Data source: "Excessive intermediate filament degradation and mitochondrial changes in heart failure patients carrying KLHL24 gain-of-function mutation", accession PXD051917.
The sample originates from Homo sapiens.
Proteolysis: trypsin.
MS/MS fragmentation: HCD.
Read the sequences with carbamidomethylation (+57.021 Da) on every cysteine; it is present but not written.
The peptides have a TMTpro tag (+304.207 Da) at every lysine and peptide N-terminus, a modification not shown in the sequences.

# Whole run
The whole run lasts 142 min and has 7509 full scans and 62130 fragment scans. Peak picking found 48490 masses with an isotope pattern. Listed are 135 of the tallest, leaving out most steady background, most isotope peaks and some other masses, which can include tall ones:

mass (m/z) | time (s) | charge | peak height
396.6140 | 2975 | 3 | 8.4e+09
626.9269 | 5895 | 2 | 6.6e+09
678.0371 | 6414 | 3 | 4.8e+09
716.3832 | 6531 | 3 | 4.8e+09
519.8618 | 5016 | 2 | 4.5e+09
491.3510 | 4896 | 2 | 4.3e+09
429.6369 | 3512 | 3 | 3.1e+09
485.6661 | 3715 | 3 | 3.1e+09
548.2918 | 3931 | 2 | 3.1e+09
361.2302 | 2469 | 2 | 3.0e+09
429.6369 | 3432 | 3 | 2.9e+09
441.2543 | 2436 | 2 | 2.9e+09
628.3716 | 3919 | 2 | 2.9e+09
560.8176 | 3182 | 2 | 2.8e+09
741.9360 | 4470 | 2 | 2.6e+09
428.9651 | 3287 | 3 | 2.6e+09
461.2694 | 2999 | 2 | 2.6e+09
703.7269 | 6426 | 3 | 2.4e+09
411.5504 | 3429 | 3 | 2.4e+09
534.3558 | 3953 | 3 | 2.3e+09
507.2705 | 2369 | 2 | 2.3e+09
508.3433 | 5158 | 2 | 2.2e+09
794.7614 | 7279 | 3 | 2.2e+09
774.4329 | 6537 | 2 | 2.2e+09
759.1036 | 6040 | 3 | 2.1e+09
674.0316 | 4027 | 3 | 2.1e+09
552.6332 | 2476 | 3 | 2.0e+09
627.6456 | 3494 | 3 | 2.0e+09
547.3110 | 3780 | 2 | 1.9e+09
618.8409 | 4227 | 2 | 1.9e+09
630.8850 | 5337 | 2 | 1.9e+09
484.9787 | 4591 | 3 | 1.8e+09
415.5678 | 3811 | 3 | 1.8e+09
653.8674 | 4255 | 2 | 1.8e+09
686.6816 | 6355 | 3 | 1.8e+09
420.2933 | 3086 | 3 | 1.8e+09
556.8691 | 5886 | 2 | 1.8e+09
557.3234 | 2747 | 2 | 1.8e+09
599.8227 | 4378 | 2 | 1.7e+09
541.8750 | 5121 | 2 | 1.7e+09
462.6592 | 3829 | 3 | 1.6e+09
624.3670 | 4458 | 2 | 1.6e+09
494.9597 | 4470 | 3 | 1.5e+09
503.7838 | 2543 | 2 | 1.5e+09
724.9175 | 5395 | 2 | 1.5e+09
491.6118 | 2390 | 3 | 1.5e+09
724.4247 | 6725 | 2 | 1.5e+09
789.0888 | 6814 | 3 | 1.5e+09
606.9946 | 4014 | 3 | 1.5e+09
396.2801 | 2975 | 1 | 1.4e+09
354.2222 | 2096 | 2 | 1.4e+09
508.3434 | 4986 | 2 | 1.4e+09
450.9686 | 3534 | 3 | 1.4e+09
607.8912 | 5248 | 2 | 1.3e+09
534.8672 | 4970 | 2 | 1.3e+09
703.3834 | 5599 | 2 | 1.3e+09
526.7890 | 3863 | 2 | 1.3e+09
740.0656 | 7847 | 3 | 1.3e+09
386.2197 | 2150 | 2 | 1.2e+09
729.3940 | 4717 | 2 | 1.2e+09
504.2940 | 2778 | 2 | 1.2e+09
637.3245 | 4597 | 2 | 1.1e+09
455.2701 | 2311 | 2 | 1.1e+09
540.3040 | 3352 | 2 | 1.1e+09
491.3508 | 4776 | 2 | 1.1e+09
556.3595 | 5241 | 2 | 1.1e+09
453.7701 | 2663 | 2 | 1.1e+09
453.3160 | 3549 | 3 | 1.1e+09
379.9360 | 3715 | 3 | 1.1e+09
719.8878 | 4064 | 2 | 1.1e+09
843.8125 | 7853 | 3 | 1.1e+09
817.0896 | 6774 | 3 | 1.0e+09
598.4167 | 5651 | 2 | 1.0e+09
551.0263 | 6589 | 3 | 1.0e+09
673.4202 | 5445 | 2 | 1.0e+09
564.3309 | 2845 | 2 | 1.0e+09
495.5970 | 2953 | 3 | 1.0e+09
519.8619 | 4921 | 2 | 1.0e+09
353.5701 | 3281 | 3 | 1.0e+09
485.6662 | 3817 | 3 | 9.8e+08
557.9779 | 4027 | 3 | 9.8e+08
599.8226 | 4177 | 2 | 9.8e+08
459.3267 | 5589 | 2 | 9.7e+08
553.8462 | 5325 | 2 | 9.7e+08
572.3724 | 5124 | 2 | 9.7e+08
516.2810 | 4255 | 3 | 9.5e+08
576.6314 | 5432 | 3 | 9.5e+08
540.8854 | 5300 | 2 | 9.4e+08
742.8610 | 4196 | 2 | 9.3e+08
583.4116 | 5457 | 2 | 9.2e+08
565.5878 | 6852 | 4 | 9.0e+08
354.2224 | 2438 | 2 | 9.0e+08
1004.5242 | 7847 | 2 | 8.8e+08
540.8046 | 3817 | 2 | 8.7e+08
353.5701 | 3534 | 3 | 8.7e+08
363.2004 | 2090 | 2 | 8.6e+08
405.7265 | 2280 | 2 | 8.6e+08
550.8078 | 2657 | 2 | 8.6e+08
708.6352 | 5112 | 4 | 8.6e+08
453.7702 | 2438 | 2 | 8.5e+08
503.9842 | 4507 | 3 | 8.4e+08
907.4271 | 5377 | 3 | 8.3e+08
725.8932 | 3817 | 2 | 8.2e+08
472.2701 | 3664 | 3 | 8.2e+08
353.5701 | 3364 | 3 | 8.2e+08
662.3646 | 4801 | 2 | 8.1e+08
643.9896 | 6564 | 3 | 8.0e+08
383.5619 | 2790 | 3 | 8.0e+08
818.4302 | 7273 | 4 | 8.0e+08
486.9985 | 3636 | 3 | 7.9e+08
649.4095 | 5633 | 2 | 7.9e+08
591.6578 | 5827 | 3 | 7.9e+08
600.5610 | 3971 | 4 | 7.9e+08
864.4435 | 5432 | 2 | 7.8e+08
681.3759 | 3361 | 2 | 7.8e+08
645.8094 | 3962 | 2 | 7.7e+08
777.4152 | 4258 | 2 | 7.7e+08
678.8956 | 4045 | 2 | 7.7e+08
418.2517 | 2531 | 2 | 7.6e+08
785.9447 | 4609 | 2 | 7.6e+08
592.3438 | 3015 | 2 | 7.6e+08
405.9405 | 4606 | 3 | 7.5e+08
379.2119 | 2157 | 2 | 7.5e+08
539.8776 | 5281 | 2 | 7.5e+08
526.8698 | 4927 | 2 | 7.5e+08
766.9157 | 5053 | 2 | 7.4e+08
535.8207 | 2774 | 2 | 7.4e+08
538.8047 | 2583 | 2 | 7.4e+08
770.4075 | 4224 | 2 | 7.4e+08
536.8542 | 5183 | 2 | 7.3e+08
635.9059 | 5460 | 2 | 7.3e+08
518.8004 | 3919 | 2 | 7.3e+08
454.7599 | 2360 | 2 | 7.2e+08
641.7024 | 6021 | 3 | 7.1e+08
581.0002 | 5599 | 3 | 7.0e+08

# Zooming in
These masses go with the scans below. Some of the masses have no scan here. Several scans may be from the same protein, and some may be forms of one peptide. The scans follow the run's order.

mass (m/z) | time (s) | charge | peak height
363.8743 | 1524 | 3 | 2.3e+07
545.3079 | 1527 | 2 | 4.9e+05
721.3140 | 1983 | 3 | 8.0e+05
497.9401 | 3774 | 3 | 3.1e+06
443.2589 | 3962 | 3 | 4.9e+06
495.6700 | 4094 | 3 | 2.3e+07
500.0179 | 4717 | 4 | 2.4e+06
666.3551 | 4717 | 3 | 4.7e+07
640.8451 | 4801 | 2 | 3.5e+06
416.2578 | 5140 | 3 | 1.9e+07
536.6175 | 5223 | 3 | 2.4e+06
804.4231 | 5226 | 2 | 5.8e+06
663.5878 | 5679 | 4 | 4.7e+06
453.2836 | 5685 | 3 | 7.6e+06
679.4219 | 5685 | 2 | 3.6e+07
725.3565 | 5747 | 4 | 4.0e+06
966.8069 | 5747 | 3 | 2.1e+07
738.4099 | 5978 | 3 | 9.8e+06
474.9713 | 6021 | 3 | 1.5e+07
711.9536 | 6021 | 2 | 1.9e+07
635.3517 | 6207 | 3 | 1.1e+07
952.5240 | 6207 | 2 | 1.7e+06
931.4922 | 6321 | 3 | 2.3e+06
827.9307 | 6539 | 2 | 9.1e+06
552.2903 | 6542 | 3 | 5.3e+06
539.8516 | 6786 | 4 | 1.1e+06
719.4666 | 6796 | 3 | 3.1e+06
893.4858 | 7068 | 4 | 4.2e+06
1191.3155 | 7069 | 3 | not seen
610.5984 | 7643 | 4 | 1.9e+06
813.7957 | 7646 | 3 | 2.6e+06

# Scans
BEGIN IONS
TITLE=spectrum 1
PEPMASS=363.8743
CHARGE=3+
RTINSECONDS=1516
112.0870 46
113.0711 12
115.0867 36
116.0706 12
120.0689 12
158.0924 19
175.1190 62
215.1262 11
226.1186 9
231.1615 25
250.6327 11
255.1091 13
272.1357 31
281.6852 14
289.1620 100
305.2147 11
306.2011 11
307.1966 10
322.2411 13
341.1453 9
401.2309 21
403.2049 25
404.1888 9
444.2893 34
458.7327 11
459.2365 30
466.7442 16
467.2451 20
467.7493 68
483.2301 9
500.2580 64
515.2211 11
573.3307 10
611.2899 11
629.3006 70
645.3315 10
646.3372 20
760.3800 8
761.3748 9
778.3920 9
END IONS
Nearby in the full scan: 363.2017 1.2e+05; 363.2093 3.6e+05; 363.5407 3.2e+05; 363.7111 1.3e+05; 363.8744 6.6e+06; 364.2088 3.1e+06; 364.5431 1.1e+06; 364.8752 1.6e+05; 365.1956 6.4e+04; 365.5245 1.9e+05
Assignment: REPGGNR (confidence 0.99)
Protein: Fatty acid synthase (FASN, P49327)
Matched peaks:
| m/z | ion |
|---|---|
| 112.09 | immonium R-NH3 |
| 158.09 | y1-NH3 |
| 175.12 | y1 |
| 231.16 | b1²⁺ |
| 250.63 | y5²⁺ |
| 272.14 | y2-NH3 |
| 289.16 | y2 |
| 305.21 | tag ion |
| 341.15 | EPGG internal |
| 401.23 | b5²⁺ |
| 403.20 | y4 |
| 483.23 | y5-NH3 |
| 500.26 | y5 |
| 573.33 | b2-NH3 |
| 611.29 | y6-H2O |
| 629.30 | y6 |

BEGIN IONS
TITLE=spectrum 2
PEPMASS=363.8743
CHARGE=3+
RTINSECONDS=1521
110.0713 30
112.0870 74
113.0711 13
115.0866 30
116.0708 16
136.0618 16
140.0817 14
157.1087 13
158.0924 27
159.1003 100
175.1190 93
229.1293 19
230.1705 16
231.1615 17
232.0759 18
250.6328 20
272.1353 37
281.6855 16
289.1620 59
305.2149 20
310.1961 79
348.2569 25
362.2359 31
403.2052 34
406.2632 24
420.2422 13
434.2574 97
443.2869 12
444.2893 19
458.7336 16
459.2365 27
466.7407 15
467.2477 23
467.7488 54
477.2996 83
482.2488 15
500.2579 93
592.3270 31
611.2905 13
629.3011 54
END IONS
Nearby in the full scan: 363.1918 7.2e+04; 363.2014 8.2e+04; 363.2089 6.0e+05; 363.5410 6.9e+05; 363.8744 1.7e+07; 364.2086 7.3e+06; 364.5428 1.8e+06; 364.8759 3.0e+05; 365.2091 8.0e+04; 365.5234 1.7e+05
The same precursor as scan 1 and at about the same time. Shared peaks include that scan's b1²⁺, y1, y2, y4, y5, y5²⁺ and y6.
Assignment: REPGGNR (confidence 0.99)
Protein: Fatty acid synthase (FASN, P49327)
Matched peaks:
| m/z | ion |
|---|---|
| 112.09 | immonium R-NH3 |
| 157.11 | y1-H2O |
| 158.09 | y1-NH3 |
| 175.12 | y1 |
| 231.16 | b1²⁺ |
| 250.63 | y5²⁺ |
| 272.14 | y2-NH3 |
| 289.16 | y2 |
| 305.21 | tag ion |
| 403.21 | y4 |
| 500.26 | y5 |
| 611.29 | y6-H2O |
| 629.30 | y6 |

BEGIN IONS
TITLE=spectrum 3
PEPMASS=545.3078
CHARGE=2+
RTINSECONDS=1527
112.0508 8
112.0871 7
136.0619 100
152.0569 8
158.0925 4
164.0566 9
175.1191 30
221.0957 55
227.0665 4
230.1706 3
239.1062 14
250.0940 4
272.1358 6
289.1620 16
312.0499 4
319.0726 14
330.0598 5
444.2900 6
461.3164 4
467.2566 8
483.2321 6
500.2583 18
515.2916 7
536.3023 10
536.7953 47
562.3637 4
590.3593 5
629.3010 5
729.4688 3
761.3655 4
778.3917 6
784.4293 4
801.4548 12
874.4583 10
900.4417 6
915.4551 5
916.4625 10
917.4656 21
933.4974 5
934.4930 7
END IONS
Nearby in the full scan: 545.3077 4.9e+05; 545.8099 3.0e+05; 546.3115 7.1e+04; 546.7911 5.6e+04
The same neutral mass as scan 1, in a different charge state and at about the same time. Shared peaks include that scan's y1, y2, y5 and y6.
Assignment: REPGGNR (confidence 0.90)
Protein: Fatty acid synthase (FASN, P49327)
Matched peaks:
| m/z | ion |
|---|---|
| 112.09 | immonium R-NH3 |
| 158.09 | y1-NH3 |
| 175.12 | y1 |
| 272.14 | y2-NH3 |
| 289.16 | y2 |
| 461.32 | b1 |
| 483.23 | y5-NH3 |
| 500.26 | y5 |
| 536.30 | precursor-H2O²⁺ |
| 536.80 | precursor-NH3²⁺ |
| 562.36 | a2 |
| 590.36 | b2 |
| 629.30 | y6 |
| 784.43 | b5-NH3 |
| 801.45 | b5 |

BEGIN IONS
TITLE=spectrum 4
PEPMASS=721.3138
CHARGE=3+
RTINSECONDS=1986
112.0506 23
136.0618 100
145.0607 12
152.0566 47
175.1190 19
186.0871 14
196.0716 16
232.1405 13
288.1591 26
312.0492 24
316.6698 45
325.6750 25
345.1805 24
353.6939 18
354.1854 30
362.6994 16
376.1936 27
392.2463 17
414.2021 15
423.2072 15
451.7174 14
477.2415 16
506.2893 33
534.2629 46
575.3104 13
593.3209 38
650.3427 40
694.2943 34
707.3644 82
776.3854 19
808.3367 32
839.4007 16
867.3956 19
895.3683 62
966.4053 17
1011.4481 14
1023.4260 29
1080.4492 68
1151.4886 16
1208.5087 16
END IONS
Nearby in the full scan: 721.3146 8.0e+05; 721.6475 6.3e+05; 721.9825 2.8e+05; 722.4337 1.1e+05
Assignment: SGGSGGCSGAGGASNCGTGSGR (confidence 0.99)
Protein: Signal peptidase complex subunit 2 (SPCS2, Q15005)
Matched peaks:
| m/z | ion |
|---|---|
| 145.06 | GS internal |
| 175.12 | y1 |
| 186.09 | GAG internal |
| 232.14 | y2 |
| 376.19 | y4 |
| 392.25 | b1 |
| 477.24 | y5 |
| 506.29 | b3 |
| 534.26 | y6 |
| 575.31 | b4-H2O |
| 593.32 | b4 |
| 650.34 | b5 |
| 694.29 | y7 |
| 707.36 | b6 |
| 808.34 | y8 |
| 839.40 | a7 |
| 867.40 | b7 |
| 895.37 | y9 |
| 966.41 | y10 |
| 1011.45 | b9 |
| 1023.43 | y11 |
| 1080.45 | y12 |
| 1151.49 | y13 |
| 1208.51 | y14 |

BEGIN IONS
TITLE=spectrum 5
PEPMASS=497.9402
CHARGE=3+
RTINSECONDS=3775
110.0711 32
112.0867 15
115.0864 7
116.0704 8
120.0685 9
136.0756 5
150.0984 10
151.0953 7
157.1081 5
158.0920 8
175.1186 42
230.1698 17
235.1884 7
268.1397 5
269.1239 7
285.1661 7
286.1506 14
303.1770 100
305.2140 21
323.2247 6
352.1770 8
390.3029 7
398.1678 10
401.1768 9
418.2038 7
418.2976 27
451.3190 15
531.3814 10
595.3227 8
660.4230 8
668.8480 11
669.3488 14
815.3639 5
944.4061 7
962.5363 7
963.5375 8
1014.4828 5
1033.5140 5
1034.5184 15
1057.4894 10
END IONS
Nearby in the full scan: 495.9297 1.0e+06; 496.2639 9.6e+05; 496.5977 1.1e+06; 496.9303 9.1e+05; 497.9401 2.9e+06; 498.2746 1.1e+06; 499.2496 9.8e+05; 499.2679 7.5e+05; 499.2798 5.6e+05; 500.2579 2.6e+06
Assignment: LLEEERDQR (confidence 0.99)
Protein: Golgin subfamily B member 1 (GOLGB1, Q14789)
Matched peaks:
| m/z | ion |
|---|---|
| 112.09 | immonium R-NH3 |
| 157.11 | y1-H2O |
| 158.09 | y1-NH3 |
| 175.12 | y1 |
| 285.17 | y2-H2O |
| 286.15 | y2-NH3 |
| 303.18 | y2 |
| 305.21 | tag ion |
| 352.18 | y5²⁺ |
| 390.30 | a1 |
| 401.18 | y3-NH3 |
| 418.20 | y3 |
| 418.30 | b1 |
| 531.38 | b2 |
| 595.32 | b7²⁺ |
| 660.42 | b3 |
| 815.36 | y6-NH3 |
| 944.41 | y7-NH3 |
| 1057.49 | y8-NH3 |

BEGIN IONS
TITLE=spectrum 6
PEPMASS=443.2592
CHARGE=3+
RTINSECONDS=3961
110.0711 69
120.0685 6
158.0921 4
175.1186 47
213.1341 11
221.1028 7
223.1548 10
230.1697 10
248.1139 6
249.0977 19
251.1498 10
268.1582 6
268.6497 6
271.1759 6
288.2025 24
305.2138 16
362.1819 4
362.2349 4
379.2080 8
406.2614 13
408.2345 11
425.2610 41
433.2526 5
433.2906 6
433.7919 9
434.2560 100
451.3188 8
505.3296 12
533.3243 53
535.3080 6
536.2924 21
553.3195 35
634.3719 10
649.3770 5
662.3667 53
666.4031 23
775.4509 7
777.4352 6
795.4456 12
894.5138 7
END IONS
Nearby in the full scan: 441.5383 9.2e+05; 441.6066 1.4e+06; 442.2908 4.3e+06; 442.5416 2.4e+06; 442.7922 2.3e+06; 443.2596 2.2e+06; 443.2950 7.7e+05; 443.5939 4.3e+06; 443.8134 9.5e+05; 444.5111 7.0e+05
Assignment: EVELQHIR (confidence 0.90) / EVELQHLR (confidence 0.10)
Protein: Golgin subfamily B member 1 (GOLGB1, Q14789) (or a close relative)
Matched peaks, taking the likeliest candidate:
| m/z | ion |
|---|---|
| 110.07 | immonium H |
| 158.09 | y1-NH3 |
| 175.12 | y1 |
| 213.13 | y3²⁺ |
| 223.15 | HI-CO internal |
| 251.15 | HI internal |
| 268.65 | y4-NH3²⁺ |
| 271.18 | y2-NH3 |
| 288.20 | y2 |
| 305.21 | tag ion |
| 379.21 | LQH internal |
| 406.26 | a1 |
| 408.23 | y3-NH3 |
| 425.26 | y3 |
| 434.26 | b1 |
| 505.33 | a2 |
| 533.32 | b2 |
| 535.31 | y4-H2O |
| 536.29 | y4-NH3 |
| 553.32 | y4 |
| 634.37 | a3 |
| 649.38 | y5-NH3 |
| 662.37 | b3 |
| 666.40 | y5 |
| 775.45 | b4 |
| 777.44 | y6-H2O |
| 795.45 | y6 |
| 894.51 | y7 |

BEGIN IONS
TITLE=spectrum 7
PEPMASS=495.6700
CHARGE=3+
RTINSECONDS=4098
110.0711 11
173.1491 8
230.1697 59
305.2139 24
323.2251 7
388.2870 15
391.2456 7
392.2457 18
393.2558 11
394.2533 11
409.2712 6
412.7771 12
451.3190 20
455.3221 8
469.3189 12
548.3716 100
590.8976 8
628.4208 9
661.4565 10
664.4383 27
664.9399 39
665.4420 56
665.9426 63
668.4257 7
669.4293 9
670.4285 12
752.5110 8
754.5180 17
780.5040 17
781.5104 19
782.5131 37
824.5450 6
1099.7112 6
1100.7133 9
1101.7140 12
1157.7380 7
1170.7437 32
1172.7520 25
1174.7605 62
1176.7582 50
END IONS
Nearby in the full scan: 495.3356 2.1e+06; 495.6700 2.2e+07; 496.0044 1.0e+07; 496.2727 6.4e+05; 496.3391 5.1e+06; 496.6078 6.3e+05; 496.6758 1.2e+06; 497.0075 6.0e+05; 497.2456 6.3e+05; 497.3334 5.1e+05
Assignment: LHRIIPK (confidence 0.20) / IHRIIPK (confidence 0.20)
Protein: Protein SSX1 (SSX1, Q16384) (or a close relative), if the peptide is right
Matched peaks, taking the likeliest candidate:
| m/z | ion |
|---|---|
| 110.07 | immonium H |
| 305.21 | tag ion |
| 412.78 | b4²⁺ |
| 451.32 | y1 |
| 469.32 | b5²⁺ |
| 548.37 | y2 |
| 661.46 | y3 |
| 824.55 | b4 |

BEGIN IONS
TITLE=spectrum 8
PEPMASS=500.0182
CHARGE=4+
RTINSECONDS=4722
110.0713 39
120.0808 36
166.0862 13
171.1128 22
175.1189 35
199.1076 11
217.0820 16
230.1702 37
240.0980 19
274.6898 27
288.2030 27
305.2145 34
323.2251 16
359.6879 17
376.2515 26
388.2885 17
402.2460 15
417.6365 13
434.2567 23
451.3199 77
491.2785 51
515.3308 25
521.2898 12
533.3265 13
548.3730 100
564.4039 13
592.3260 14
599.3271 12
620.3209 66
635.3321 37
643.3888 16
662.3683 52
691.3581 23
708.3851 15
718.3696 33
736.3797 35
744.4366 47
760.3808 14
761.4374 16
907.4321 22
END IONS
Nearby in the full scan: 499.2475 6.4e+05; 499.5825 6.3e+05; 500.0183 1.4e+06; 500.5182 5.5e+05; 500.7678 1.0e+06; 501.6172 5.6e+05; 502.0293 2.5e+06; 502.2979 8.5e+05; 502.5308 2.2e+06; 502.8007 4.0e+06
Assignment: ADEASELACPTPK (confidence 0.99)
Protein: Fatty acid synthase (FASN, P49327)
Matched peaks:
| m/z | ion |
|---|---|
| 274.69 | y2²⁺ |
| 305.21 | tag ion |
| 376.25 | b1 |
| 451.32 | y1 |
| 491.28 | b2 |
| 548.37 | y2 |
| 592.33 | a3 |
| 620.32 | b3 |
| 691.36 | b4 |
| 760.38 | b5-H2O |
| 907.43 | b6 |

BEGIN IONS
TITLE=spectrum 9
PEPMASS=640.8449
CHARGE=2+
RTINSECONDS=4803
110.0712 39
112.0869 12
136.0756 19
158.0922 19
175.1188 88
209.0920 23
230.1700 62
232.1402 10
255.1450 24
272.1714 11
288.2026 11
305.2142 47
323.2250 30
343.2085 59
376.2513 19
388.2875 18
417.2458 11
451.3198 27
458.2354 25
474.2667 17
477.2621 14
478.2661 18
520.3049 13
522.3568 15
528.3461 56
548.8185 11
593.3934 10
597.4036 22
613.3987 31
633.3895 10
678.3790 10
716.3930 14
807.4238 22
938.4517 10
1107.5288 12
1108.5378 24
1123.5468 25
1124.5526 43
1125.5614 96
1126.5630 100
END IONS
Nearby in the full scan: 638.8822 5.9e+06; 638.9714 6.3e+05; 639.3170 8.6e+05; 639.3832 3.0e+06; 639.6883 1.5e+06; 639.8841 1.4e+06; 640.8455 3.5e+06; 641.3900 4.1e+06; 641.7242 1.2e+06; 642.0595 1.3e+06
Assignment: MELEVAER (confidence 0.99)
Protein: Golgin subfamily B member 1 (GOLGB1, Q14789)
Matched peaks:
| m/z | ion |
|---|---|
| 112.09 | immonium R-NH3 |
| 158.09 | y1-NH3 |
| 175.12 | y1 |
| 305.21 | tag ion |
| 474.27 | y4 |
| 678.38 | b3 |
| 716.39 | y6 |
| 807.42 | b4 |

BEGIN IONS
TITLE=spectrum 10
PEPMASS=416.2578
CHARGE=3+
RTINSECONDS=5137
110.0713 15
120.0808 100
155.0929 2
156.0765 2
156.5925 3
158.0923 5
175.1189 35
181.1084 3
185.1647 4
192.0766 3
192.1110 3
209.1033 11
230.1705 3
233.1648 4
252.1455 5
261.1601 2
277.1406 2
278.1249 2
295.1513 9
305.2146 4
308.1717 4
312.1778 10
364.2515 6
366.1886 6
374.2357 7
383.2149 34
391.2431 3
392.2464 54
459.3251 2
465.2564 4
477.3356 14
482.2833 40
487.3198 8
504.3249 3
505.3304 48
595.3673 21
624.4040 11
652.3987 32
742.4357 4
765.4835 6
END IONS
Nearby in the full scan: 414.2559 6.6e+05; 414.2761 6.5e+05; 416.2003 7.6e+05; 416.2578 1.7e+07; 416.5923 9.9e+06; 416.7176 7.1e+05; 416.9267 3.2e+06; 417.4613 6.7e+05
Assignment: SIFLVAHR (confidence 0.99)
Protein: Signal peptidase complex subunit 2 (SPCS2, Q15005)
Matched peaks:
| m/z | ion |
|---|---|
| 110.07 | immonium H |
| 120.08 | immonium F |
| 156.59 | y2²⁺ |
| 158.09 | y1-NH3 |
| 175.12 | y1 |
| 181.11 | AH-CO internal |
| 192.11 | y3²⁺ |
| 209.10 | AH internal |
| 233.16 | IF-CO internal |
| 261.16 | IF internal |
| 295.15 | y2-NH3 |
| 305.21 | tag ion |
| 308.17 | VAH internal |
| 312.18 | y2 |
| 364.25 | a1 |
| 366.19 | y3-NH3 |
| 383.21 | y3 |
| 392.25 | b1 |
| 465.26 | y4-NH3 |
| 477.34 | a2 |
| 482.28 | y4 |
| 487.32 | b2-H2O |
| 505.33 | b2 |
| 595.37 | y5 |
| 624.40 | a3 |
| 652.40 | b3 |
| 742.44 | y6 |
| 765.48 | b4 |

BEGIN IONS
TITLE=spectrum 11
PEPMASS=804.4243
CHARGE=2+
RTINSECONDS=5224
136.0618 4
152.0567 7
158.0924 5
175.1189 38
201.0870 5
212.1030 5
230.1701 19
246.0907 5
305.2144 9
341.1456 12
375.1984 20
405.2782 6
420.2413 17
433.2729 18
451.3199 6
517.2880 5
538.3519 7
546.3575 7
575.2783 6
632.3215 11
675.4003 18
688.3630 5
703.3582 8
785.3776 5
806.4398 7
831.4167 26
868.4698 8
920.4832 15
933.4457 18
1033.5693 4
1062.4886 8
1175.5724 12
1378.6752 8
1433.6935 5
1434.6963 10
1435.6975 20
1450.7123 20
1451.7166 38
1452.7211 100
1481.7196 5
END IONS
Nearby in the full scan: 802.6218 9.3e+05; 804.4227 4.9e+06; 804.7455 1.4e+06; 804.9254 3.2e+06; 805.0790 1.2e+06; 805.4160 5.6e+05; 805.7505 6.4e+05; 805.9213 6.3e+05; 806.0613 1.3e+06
Assignment: QLEMNLAEAER (confidence 0.99)
Protein: Golgin subfamily B member 1 (GOLGB1, Q14789)
Matched peaks:
| m/z | ion |
|---|---|
| 158.09 | y1-NH3 |
| 175.12 | y1 |
| 305.21 | tag ion |
| 375.20 | y3 |
| 405.28 | a1 |
| 433.27 | b1 |
| 546.36 | b2 |
| 575.28 | y5 |
| 675.40 | b3 |
| 688.36 | y6 |
| 785.38 | y7-NH3 |
| 806.44 | b4 |
| 920.48 | b5 |
| 933.45 | y8 |
| 1033.57 | b6 |
| 1062.49 | y9 |
| 1175.57 | y10 |

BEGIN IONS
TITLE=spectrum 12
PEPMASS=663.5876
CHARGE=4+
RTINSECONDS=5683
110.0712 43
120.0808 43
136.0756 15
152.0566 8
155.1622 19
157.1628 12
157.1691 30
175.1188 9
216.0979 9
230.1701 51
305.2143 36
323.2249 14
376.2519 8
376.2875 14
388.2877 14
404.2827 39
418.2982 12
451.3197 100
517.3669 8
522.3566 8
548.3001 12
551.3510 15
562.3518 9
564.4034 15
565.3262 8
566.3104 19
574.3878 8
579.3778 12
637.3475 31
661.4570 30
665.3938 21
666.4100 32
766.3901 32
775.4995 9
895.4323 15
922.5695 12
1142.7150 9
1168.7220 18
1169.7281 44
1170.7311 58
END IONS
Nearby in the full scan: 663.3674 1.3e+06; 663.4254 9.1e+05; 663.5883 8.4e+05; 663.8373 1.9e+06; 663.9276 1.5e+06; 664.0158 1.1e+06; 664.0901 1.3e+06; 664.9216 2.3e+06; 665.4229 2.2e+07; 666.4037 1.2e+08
Assignment: SSSAEESGQDVLENTFSQK (confidence 0.90)
Protein: Golgin subfamily B member 1 (GOLGB1, Q14789)
Matched peaks:
| m/z | ion |
|---|---|
| 120.08 | immonium F |
| 305.21 | tag ion |
| 451.32 | y1 |
| 548.30 | b3-H2O |
| 562.35 | y2-NH3 |
| 566.31 | b3 |
| 579.38 | y2 |
| 637.35 | b4 |
| 666.41 | y3 |
| 766.39 | b5 |
| 895.43 | b6 |

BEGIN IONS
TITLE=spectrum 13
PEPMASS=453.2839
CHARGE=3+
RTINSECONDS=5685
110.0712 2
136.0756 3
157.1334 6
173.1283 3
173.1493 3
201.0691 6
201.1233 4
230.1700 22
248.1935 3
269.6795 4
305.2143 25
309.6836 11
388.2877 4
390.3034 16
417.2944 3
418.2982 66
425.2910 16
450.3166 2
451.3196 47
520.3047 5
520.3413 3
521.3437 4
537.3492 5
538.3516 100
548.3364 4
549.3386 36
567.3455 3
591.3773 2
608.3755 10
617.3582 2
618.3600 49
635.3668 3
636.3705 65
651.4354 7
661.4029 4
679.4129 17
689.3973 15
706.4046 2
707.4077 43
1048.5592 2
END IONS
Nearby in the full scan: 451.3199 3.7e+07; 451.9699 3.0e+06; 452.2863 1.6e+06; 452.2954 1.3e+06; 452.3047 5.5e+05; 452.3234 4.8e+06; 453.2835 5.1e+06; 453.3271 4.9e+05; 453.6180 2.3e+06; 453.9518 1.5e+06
Assignment: LMSAISK (confidence 0.99)
Protein: Fatty acid synthase (FASN, P49327)
Matched peaks:
| m/z | ion |
|---|---|
| 173.13 | IS-CO internal |
| 201.12 | IS internal |
| 269.68 | y2²⁺ |
| 305.21 | tag ion |
| 390.30 | a1 |
| 418.30 | b1 |
| 451.32 | y1 |
| 520.34 | y2-H2O |
| 521.34 | a2 |
| 538.35 | y2 |
| 549.34 | b2 |
| 608.38 | a3 |
| 618.36 | b3-H2O |
| 636.37 | b3 |
| 651.44 | y3 |
| 679.41 | a4 |
| 689.40 | b4-H2O |
| 707.41 | b4 |

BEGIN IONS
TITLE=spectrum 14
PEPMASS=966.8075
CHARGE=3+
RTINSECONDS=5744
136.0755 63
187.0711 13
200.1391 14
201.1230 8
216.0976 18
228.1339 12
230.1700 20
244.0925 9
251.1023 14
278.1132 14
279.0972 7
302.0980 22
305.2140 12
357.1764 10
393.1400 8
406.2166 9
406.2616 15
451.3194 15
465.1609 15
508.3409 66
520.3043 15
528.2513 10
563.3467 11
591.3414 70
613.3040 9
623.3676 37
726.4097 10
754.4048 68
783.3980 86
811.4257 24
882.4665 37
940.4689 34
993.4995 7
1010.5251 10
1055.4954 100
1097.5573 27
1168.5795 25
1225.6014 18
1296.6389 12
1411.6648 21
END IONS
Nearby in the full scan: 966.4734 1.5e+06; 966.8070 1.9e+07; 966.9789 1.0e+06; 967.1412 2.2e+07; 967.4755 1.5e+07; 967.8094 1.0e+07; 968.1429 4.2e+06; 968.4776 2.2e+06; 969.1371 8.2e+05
Assignment: TGGAYGEDLGADYNLSQVCDGK (confidence 0.99)
Protein: Fatty acid synthase (FASN, P49327)
Matched peaks:
| m/z | ion |
|---|---|
| 136.08 | immonium Y |
| 187.07 | GE internal |
| 200.14 | NL-CO internal |
| 201.12 | LS internal |
| 216.10 | SQ internal |
| 228.13 | NL internal |
| 244.09 | GAD internal |
| 251.10 | DY-CO internal |
| 278.11 | YN internal |
| 279.10 | DY internal |
| 302.10 | GED internal |
| 305.21 | tag ion |
| 357.18 | DLGA internal |
| 393.14 | DYN internal |
| 406.26 | b1 |
| 451.32 | y1 |
| 465.16 | YGED internal |
| 508.34 | y2 |
| 520.30 | b3 |
| 563.35 | a4 |
| 591.34 | b4 |
| 623.37 | y3 |
| 726.41 | a5 |
| 754.40 | b5 |
| 783.40 | y4 |
| 811.43 | b6 |
| 882.47 | y5 |
| 940.47 | b7 |
| 993.50 | y6-NH3 |
| 1010.53 | y6 |
| 1055.50 | b8 |
| 1097.56 | y7 |
| 1168.58 | b9 |
| 1225.60 | b10 |
| 1296.64 | b11 |
| 1411.66 | b12 |

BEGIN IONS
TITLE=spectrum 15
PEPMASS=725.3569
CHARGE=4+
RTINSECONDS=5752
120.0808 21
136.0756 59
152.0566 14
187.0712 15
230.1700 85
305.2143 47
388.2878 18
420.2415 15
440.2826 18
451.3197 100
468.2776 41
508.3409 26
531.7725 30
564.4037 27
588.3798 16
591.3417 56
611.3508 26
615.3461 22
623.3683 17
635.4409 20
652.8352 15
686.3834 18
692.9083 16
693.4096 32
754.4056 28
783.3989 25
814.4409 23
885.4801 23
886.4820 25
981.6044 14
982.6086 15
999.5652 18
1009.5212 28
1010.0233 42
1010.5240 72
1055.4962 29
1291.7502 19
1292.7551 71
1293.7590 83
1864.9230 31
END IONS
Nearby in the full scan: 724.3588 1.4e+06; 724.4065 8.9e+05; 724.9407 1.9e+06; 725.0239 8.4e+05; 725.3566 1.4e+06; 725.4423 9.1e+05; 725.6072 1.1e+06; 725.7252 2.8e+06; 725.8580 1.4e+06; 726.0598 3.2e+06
The same neutral mass as scan 14, at another charge and at about the same time. Recurring here: scan 14's b4, b5, b8, y1, y2, y3, y4 and y6.
Assignment: TGGAYGEDLGADYNLSQVCDGK (confidence 0.90)
Protein: Fatty acid synthase (FASN, P49327)
Matched peaks:
| m/z | ion |
|---|---|
| 136.08 | immonium Y |
| 305.21 | tag ion |
| 451.32 | y1 |
| 508.34 | y2 |
| 591.34 | b4 |
| 623.37 | y3 |
| 754.41 | b5 |
| 783.40 | y4 |
| 1010.52 | y6 |
| 1055.50 | b8 |
Likely co-fragmented peptide: YFAQALK, charge 2, m/z 724.94; its peaks: y2 564.40, b2 615.35, y3 635.44, b3 686.38, b4 814.44, b5 885.48, y6 981.60

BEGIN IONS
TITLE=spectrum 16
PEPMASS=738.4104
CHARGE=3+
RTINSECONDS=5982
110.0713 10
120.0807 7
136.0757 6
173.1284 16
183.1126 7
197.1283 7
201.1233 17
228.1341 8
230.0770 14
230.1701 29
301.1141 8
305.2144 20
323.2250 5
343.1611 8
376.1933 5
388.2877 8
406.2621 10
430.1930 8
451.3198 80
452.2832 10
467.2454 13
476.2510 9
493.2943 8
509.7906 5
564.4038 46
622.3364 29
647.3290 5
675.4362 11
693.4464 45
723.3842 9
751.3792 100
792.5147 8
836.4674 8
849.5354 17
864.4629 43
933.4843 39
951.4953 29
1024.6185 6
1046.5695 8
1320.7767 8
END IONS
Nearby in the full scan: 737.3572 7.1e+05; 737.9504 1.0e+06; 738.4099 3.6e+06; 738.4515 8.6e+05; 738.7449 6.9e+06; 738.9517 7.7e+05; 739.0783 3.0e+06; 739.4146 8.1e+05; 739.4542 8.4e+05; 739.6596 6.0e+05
Assignment: TSEEISLNDAGVELK (confidence 0.99)
Protein: Golgin subfamily B member 1 (GOLGB1, Q14789)
Matched peaks:
| m/z | ion |
|---|---|
| 173.13 | IS-CO internal |
| 183.11 | IS-H2O internal |
| 201.12 | IS internal |
| 228.13 | LN internal |
| 230.08 | ND internal |
| 301.11 | NDA internal |
| 305.21 | tag ion |
| 343.16 | LND internal |
| 406.26 | b1 |
| 430.19 | SLND internal |
| 451.32 | y1 |
| 493.29 | b2 |
| 509.79 | y7-NH3²⁺ |
| 564.40 | y2 |
| 622.34 | b3 |
| 675.44 | y3-H2O |
| 693.45 | y3 |
| 723.38 | a4 |
| 751.38 | b4 |
| 792.51 | y4 |
| 836.47 | a5 |
| 849.54 | y5 |
| 864.46 | b5 |
| 933.48 | b6-H2O |
| 951.50 | b6 |
| 1046.57 | b7-H2O |

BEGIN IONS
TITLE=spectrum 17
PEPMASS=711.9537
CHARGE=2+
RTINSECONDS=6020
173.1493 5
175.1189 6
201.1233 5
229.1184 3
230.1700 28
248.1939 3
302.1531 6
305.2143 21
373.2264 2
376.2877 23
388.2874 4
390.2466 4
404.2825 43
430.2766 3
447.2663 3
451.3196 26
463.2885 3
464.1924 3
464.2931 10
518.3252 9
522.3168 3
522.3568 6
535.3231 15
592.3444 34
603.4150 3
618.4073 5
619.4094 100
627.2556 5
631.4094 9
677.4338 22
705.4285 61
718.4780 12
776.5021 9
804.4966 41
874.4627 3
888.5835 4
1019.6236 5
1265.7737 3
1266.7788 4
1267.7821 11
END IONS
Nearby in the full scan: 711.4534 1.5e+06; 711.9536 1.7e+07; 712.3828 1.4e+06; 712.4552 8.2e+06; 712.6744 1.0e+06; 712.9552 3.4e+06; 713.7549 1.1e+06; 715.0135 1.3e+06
Assignment: VMGLVPAK (confidence 0.99)
Protein: Fatty acid synthase (FASN, P49327)
Matched peaks:
| m/z | ion |
|---|---|
| 302.15 | MGL internal |
| 305.21 | tag ion |
| 376.29 | a1 |
| 404.28 | b1 |
| 451.32 | y1 |
| 522.36 | y2 |
| 535.32 | b2 |
| 592.34 | b3 |
| 619.41 | y3 |
| 677.43 | a4 |
| 705.43 | b4 |
| 718.48 | y4 |
| 776.50 | a5 |
| 804.50 | b5 |
| 888.58 | y6 |
| 1019.62 | y7 |
Likely co-fragmented peptide: GVGIISEGNETVEDIAAR, charge 3, m/z 712.05; its peaks: y1 175.12, y4 430.28, b3 518.33, b4 631.41, y8 874.46

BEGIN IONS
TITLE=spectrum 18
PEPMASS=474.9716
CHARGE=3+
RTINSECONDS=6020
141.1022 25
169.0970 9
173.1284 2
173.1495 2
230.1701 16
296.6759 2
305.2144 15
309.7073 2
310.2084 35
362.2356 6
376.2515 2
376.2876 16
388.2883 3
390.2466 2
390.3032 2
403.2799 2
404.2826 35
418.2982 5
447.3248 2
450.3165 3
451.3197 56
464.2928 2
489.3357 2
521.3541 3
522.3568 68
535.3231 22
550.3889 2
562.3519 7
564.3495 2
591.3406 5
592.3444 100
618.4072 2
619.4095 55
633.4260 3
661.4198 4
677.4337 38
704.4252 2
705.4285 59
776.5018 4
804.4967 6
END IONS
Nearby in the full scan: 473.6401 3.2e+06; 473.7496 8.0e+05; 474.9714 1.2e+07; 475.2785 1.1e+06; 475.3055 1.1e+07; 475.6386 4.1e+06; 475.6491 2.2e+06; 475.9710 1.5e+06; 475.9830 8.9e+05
Same neutral mass as scan 17, at another charge and at about the same time. The peaks in common include that scan's b1, b2, b3, b4, b5, y1, y2 and y3.
Assignment: VMGLVPAK (confidence 0.99)
Protein: Fatty acid synthase (FASN, P49327)
Matched peaks:
| m/z | ion |
|---|---|
| 141.10 | PA-CO internal |
| 169.10 | PA internal |
| 305.21 | tag ion |
| 310.21 | y3²⁺ |
| 376.29 | a1 |
| 404.28 | b1 |
| 451.32 | y1 |
| 522.36 | y2 |
| 535.32 | b2 |
| 564.35 | a3 |
| 592.34 | b3 |
| 619.41 | y3 |
| 677.43 | a4 |
| 705.43 | b4 |
| 776.50 | a5 |
| 804.50 | b5 |

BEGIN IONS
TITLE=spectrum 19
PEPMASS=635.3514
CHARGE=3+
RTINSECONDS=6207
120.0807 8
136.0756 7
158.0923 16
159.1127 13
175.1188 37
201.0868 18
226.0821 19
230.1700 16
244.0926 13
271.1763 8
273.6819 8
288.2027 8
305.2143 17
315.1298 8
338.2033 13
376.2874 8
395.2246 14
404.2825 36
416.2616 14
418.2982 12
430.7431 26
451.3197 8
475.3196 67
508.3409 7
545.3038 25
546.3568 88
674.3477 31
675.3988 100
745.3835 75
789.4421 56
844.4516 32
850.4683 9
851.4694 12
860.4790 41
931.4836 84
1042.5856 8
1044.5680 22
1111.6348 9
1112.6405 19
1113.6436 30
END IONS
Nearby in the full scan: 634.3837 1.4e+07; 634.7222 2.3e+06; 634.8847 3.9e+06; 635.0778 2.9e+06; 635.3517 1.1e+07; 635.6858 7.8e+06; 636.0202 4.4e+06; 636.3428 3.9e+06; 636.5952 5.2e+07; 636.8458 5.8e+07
Assignment: VAAENALSVAEEQIR (confidence 0.99)
Protein: Golgin subfamily B member 1 (GOLGB1, Q14789)
Matched peaks:
| m/z | ion |
|---|---|
| 158.09 | y1-NH3 |
| 175.12 | y1 |
| 201.09 | AE internal |
| 226.08 | EN-H2O internal |
| 244.09 | EN internal |
| 271.18 | y2-NH3 |
| 288.20 | y2 |
| 305.21 | tag ion |
| 315.13 | AEN internal |
| 376.29 | a1 |
| 404.28 | b1 |
| 416.26 | y3 |
| 475.32 | b2 |
| 545.30 | y4 |
| 546.36 | b3 |
| 674.35 | y5 |
| 675.40 | b4 |
| 745.38 | y6 |
| 789.44 | b5 |
| 844.45 | y7 |
| 860.48 | b6 |
| 931.48 | y8 |
| 1042.59 | b8-H2O |
| 1044.57 | y9 |

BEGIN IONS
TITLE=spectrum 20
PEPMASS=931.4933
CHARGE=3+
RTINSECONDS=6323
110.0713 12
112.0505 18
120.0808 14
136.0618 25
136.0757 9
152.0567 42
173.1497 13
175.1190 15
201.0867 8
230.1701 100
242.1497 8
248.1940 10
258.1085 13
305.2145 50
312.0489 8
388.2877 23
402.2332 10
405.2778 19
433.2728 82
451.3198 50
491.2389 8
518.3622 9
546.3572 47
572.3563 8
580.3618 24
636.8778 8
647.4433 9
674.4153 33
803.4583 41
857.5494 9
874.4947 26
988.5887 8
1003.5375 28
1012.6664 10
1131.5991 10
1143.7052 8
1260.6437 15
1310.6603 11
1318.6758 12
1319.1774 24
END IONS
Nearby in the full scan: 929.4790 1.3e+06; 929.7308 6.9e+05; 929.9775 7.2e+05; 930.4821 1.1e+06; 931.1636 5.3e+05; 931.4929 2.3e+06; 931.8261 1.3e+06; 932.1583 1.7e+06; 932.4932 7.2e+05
Assignment: QLQEAEQEMEEMKEK (confidence 0.99)
Protein: Golgin subfamily B member 1 (GOLGB1, Q14789)
Matched peaks:
| m/z | ion |
|---|---|
| 201.09 | EA internal |
| 242.15 | LQ internal |
| 258.11 | QE internal |
| 305.21 | tag ion |
| 405.28 | a1 |
| 433.27 | b1 |
| 451.32 | y1 |
| 518.36 | a2 |
| 546.36 | b2 |
| 572.36 | y4²⁺ |
| 580.36 | y2 |
| 636.88 | y5²⁺ |
| 674.42 | b3 |
| 803.46 | b4 |
| 874.49 | b5 |
| 1003.54 | b6 |
| 1012.67 | y3 |
| 1131.60 | b7 |
| 1143.71 | y4 |
| 1260.64 | b8 |

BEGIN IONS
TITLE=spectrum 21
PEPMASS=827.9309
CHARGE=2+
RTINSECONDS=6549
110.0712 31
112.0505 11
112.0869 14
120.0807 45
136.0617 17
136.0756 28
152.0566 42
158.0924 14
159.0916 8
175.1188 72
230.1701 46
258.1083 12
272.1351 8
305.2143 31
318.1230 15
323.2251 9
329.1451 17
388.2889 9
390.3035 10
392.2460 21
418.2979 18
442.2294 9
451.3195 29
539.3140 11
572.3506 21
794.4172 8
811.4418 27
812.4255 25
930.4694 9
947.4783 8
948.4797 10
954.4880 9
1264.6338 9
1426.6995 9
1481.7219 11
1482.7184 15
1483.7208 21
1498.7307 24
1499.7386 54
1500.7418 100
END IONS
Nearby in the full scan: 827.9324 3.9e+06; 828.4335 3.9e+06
Assignment: SFYGSTLFLCR (confidence 0.90)
Protein: Fatty acid synthase (FASN, P49327)
Matched peaks:
| m/z | ion |
|---|---|
| 112.09 | immonium R-NH3 |
| 120.08 | immonium F |
| 136.08 | immonium Y |
| 158.09 | y1-NH3 |
| 175.12 | y1 |
| 305.21 | tag ion |
| 318.12 | y2-NH3 |
| 392.25 | b1 |
| 539.31 | b2 |
| 947.48 | b6 |

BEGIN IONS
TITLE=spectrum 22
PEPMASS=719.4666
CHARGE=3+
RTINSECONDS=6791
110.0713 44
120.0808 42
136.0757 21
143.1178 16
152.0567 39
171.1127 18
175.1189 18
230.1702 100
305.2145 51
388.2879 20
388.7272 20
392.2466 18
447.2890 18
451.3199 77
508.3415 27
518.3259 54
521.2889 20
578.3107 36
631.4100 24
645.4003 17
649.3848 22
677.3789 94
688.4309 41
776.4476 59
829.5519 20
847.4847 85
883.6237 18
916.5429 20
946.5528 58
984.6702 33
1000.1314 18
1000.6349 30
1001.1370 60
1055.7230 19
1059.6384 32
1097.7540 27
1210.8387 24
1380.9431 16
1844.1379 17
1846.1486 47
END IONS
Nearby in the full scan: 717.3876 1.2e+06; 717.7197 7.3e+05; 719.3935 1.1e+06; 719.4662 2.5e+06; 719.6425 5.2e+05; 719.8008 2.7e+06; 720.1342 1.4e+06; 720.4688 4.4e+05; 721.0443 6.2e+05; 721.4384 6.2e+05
Assignment: SEGVVAVLLTKK (confidence 0.99)
Protein: Fatty acid synthase (FASN, P49327)
Matched peaks:
| m/z | ion |
|---|---|
| 143.12 | VA-CO internal |
| 171.11 | VA internal |
| 305.21 | tag ion |
| 392.25 | b1 |
| 451.32 | y1 |
| 521.29 | b2 |
| 578.31 | b3 |
| 649.38 | a4 |
| 677.38 | b4 |
| 776.45 | b5 |
| 847.48 | b6 |
| 883.62 | y2 |
| 946.55 | b7 |
| 984.67 | y3 |
| 1059.64 | b8 |
| 1097.75 | y4 |
| 1210.84 | y5 |
| 1380.94 | y7 |

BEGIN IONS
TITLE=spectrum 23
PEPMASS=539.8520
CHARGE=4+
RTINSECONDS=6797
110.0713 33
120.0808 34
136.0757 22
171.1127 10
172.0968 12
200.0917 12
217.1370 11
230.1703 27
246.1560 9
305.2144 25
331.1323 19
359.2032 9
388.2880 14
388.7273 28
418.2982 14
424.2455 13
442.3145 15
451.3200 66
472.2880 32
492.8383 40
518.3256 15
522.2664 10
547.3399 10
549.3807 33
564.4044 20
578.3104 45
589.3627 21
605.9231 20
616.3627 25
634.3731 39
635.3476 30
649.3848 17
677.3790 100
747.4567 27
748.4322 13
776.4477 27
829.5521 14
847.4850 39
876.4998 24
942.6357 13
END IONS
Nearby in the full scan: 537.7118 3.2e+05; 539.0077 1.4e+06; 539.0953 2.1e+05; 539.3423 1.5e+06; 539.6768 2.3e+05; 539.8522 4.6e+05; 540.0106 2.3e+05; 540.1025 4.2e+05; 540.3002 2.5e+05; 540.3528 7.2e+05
Same neutral mass as scan 22, at another charge and at about the same time. Shared peaks include scan 22's b3, b4, b5, b6 and y1.
Assignment: SEGVVAVLLTKK (confidence 0.99)
Protein: Fatty acid synthase (FASN, P49327)
Matched peaks:
| m/z | ion |
|---|---|
| 305.21 | tag ion |
| 442.31 | y2²⁺ |
| 451.32 | y1 |
| 492.84 | y3²⁺ |
| 549.38 | y4²⁺ |
| 578.31 | b3 |
| 605.92 | y5²⁺ |
| 649.38 | a4 |
| 677.38 | b4 |
| 776.45 | b5 |
| 847.49 | b6 |

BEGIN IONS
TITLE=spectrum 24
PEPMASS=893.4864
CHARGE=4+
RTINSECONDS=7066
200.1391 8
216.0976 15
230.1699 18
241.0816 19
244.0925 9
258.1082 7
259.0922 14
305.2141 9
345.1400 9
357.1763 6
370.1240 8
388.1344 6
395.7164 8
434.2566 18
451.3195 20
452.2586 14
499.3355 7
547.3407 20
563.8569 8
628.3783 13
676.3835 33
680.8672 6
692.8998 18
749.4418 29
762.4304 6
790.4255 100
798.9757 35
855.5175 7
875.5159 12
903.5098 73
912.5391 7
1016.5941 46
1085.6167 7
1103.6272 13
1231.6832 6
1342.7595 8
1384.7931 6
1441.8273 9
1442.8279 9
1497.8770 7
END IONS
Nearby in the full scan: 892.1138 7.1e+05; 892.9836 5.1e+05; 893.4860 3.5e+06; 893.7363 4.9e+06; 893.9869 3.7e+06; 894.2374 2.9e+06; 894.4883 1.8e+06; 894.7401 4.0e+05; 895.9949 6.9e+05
Assignment: ELENLLSQEEEENIVLEEENKK (confidence 0.99)
Protein: Golgin subfamily B member 1 (GOLGB1, Q14789)
Matched peaks:
| m/z | ion |
|---|---|
| 216.10 | SQ internal |
| 241.08 | EE-H2O internal |
| 244.09 | EN internal |
| 258.11 | QE internal |
| 259.09 | EE internal |
| 305.21 | tag ion |
| 345.14 | SQE internal |
| 357.18 | LEN internal |
| 370.12 | EEE-H2O internal |
| 388.13 | EEE internal |
| 434.26 | b1 |
| 451.32 | y1 |
| 499.34 | y3²⁺ |
| 547.34 | b2 |
| 563.86 | y4²⁺ |
| 628.38 | y5²⁺ |
| 676.38 | b3 |
| 692.90 | y6²⁺ |
| 749.44 | y7²⁺ |
| 762.43 | a4 |
| 790.43 | b4 |
| 798.98 | y8²⁺ |
| 855.52 | y9²⁺ |
| 875.52 | a5 |
| 903.51 | b5 |
| 912.54 | y10²⁺ |
| 1016.59 | b6 |
| 1085.62 | b7-H2O |
| 1103.63 | b7 |
| 1231.68 | b8 |
| 1384.79 | y6 |
| 1497.88 | y7 |

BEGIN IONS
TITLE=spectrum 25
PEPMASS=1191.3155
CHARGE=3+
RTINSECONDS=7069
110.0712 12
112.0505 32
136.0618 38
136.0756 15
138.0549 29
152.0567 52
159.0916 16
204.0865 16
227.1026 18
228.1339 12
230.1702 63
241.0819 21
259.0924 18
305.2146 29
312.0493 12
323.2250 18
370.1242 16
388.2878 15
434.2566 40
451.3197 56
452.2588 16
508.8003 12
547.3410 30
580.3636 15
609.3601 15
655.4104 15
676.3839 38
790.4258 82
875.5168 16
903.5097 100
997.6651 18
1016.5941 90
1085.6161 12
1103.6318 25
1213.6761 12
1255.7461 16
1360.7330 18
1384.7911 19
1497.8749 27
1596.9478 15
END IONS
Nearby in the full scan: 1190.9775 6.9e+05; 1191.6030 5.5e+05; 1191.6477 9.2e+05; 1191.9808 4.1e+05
Assignment: ELENLLSQEEEENIVLEEENKK isolated at M+1 (confidence 0.98)
Protein: Golgin subfamily B member 1 (GOLGB1, Q14789)
Matched peaks:
| m/z | ion |
|---|---|
| 228.13 | NL internal |
| 241.08 | EE-H2O internal |
| 259.09 | EE internal |
| 305.21 | tag ion |
| 434.26 | b1 |
| 451.32 | y1 |
| 547.34 | b2 |
| 676.38 | b3 |
| 790.43 | b4 |
| 875.52 | a5 |
| 903.51 | b5 |
| 997.67 | y3 |
| 1016.59 | b6 |
| 1085.62 | b7-H2O |
| 1103.63 | b7 |
| 1213.68 | b8-H2O |
| 1255.75 | y5 |
| 1360.73 | b9 |
| 1384.79 | y6 |
| 1497.87 | y7 |
| 1596.95 | y8 |

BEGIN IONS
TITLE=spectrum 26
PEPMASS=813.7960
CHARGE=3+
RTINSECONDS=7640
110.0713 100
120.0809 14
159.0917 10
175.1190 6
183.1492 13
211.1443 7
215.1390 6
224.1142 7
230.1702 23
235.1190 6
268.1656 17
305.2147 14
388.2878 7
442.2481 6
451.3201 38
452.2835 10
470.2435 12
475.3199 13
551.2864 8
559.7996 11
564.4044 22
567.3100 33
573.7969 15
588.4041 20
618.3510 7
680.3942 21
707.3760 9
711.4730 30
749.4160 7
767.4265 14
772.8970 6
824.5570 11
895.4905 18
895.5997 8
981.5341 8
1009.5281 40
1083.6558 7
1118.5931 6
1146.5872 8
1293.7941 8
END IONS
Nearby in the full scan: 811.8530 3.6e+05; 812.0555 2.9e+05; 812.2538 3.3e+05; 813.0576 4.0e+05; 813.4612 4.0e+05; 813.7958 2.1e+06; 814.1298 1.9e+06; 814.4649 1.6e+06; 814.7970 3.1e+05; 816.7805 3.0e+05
Assignment: FDLSQNHPLGMAIFLK (confidence 0.99)
Protein: Fatty acid synthase (FASN, P49327)
Matched peaks:
| m/z | ion |
|---|---|
| 110.07 | immonium H |
| 120.08 | immonium F |
| 183.15 | PL-CO internal |
| 211.14 | PL internal |
| 235.12 | HP internal |
| 268.17 | PLG internal |
| 305.21 | tag ion |
| 451.32 | y1 |
| 452.28 | b1 |
| 470.24 | PLGMA internal |
| 564.40 | y2 |
| 567.31 | b2 |
| 573.80 | b7²⁺ |
| 680.39 | b3 |
| 707.38 | b10²⁺ |
| 711.47 | y3 |
| 749.42 | b4-H2O |
| 767.43 | b4 |
| 772.90 | b11²⁺ |
| 824.56 | y4 |
| 895.49 | b5 |
| 895.60 | y5 |
| 981.53 | a6 |
| 1009.53 | b6 |
| 1083.66 | y7 |
| 1118.59 | a7 |
| 1146.59 | b7 |
| 1293.79 | y9 |

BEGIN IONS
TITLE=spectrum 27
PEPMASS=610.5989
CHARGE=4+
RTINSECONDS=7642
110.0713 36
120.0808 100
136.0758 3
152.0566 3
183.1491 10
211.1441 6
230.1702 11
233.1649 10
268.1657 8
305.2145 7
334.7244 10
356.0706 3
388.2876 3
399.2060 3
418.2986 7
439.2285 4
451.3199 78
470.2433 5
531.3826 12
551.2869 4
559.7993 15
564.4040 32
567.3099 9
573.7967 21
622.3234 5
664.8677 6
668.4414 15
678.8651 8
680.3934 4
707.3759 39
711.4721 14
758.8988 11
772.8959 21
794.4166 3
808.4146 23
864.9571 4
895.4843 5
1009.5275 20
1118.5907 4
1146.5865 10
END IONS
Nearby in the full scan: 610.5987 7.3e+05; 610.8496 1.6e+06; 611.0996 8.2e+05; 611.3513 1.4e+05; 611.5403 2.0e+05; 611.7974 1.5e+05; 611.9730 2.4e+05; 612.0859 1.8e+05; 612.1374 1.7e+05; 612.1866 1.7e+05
The same neutral mass as scan 26, at another charge and at about the same time. Shared peaks include that scan's b6, b7, b7²⁺, b10²⁺, b11²⁺, y1, y2 and y3.
Assignment: FDLSQNHPLGMAIFLK (confidence 0.99)
Protein: Fatty acid synthase (FASN, P49327)
Matched peaks:
| m/z | ion |
|---|---|
| 110.07 | immonium H |
| 120.08 | immonium F |
| 183.15 | PL-CO internal |
| 211.14 | PL internal |
| 268.17 | PLG internal |
| 305.21 | tag ion |
| 399.21 | PLGM internal |
| 451.32 | y1 |
| 470.24 | PLGMA internal |
| 564.40 | y2 |
| 567.31 | b2 |
| 573.80 | b7²⁺ |
| 622.32 | b8²⁺ |
| 678.87 | b9²⁺ |
| 680.39 | b3 |
| 707.38 | b10²⁺ |
| 711.47 | y3 |
| 772.90 | b11²⁺ |
| 808.41 | b12²⁺ |
| 864.96 | b13²⁺ |
| 895.48 | b5 |
| 1009.53 | b6 |
| 1118.59 | a7 |
| 1146.59 | b7 |

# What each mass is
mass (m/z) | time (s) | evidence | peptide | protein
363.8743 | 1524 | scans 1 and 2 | REPGGNR | FASN
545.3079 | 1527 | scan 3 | REPGGNR | FASN
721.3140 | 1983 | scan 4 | SGGSGGCSGAGGASNCGTGSGR | SPCS2
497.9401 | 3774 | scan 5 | LLEEERDQR | GOLGB1
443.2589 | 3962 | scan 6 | EVELQHIR | GOLGB1 (or a close relative)
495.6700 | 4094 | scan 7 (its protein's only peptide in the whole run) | LHRIIPK (only a guess) | SSX1 (or a close relative), if the peptide is right (rests on one peptide)
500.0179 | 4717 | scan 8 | ADEASELACPTPK | FASN
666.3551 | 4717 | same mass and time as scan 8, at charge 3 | ADEASELACPTPK | FASN
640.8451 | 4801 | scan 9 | MELEVAER | GOLGB1
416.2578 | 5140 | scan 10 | SIFLVAHR | SPCS2
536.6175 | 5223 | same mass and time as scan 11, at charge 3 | QLEMNLAEAER | GOLGB1
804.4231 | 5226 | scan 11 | QLEMNLAEAER | GOLGB1
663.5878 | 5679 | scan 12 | SSSAEESGQDVLENTFSQK | GOLGB1
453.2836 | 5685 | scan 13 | LMSAISK | FASN
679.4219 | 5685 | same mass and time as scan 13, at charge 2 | LMSAISK | FASN
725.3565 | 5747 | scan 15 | TGGAYGEDLGADYNLSQVCDGK | FASN
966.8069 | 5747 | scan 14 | TGGAYGEDLGADYNLSQVCDGK | FASN
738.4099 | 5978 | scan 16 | TSEEISLNDAGVELK | GOLGB1
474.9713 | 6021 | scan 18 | VMGLVPAK | FASN
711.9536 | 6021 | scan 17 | VMGLVPAK | FASN
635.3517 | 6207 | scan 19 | VAAENALSVAEEQIR | GOLGB1
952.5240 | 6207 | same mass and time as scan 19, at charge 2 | VAAENALSVAEEQIR | GOLGB1
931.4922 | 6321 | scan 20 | QLQEAEQEMEEMKEK | GOLGB1
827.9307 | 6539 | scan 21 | SFYGSTLFLCR | FASN
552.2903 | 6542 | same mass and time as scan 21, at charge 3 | SFYGSTLFLCR | FASN
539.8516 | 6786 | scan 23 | SEGVVAVLLTKK | FASN
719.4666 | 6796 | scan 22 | SEGVVAVLLTKK | FASN
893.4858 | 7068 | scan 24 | ELENLLSQEEEENIVLEEENKK | GOLGB1
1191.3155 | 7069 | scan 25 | ELENLLSQEEEENIVLEEENKK isolated at M+1 | GOLGB1
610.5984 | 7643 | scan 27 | FDLSQNHPLGMAIFLK | FASN
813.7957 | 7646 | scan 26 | FDLSQNHPLGMAIFLK | FASN

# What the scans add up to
- Scans 1, 2, 3, 8, 13, 14, 15, 17, 18, 21, 22, 23, 26 and 27: 8 peptides of Fatty acid synthase (FASN, P49327). These scans cover residues 225-236, 1394-1404, 1462-1468, 1613-1620, 1772-1787, 1872-1878, 2194-2206 and 2450-2471 of its 2511 residues.
- Scans 4 and 10: 2 peptides of Signal peptidase complex subunit 2 (SPCS2, Q15005). These scans cover residues 11-32 and 138-145 of its 226 residues.
- Scans 5, 6, 9, 11, 12, 16, 19, 20, 24 and 25: 9 peptides of Golgin subfamily B member 1 (GOLGB1, Q14789). These scans cover residues 324-331, 537-555, 648-662, 768-778, 1070-1077, 1663-1677, 2412-2433 and 3156-3179 of its 3259 residues. 1 of the peptides could also come from a close relative.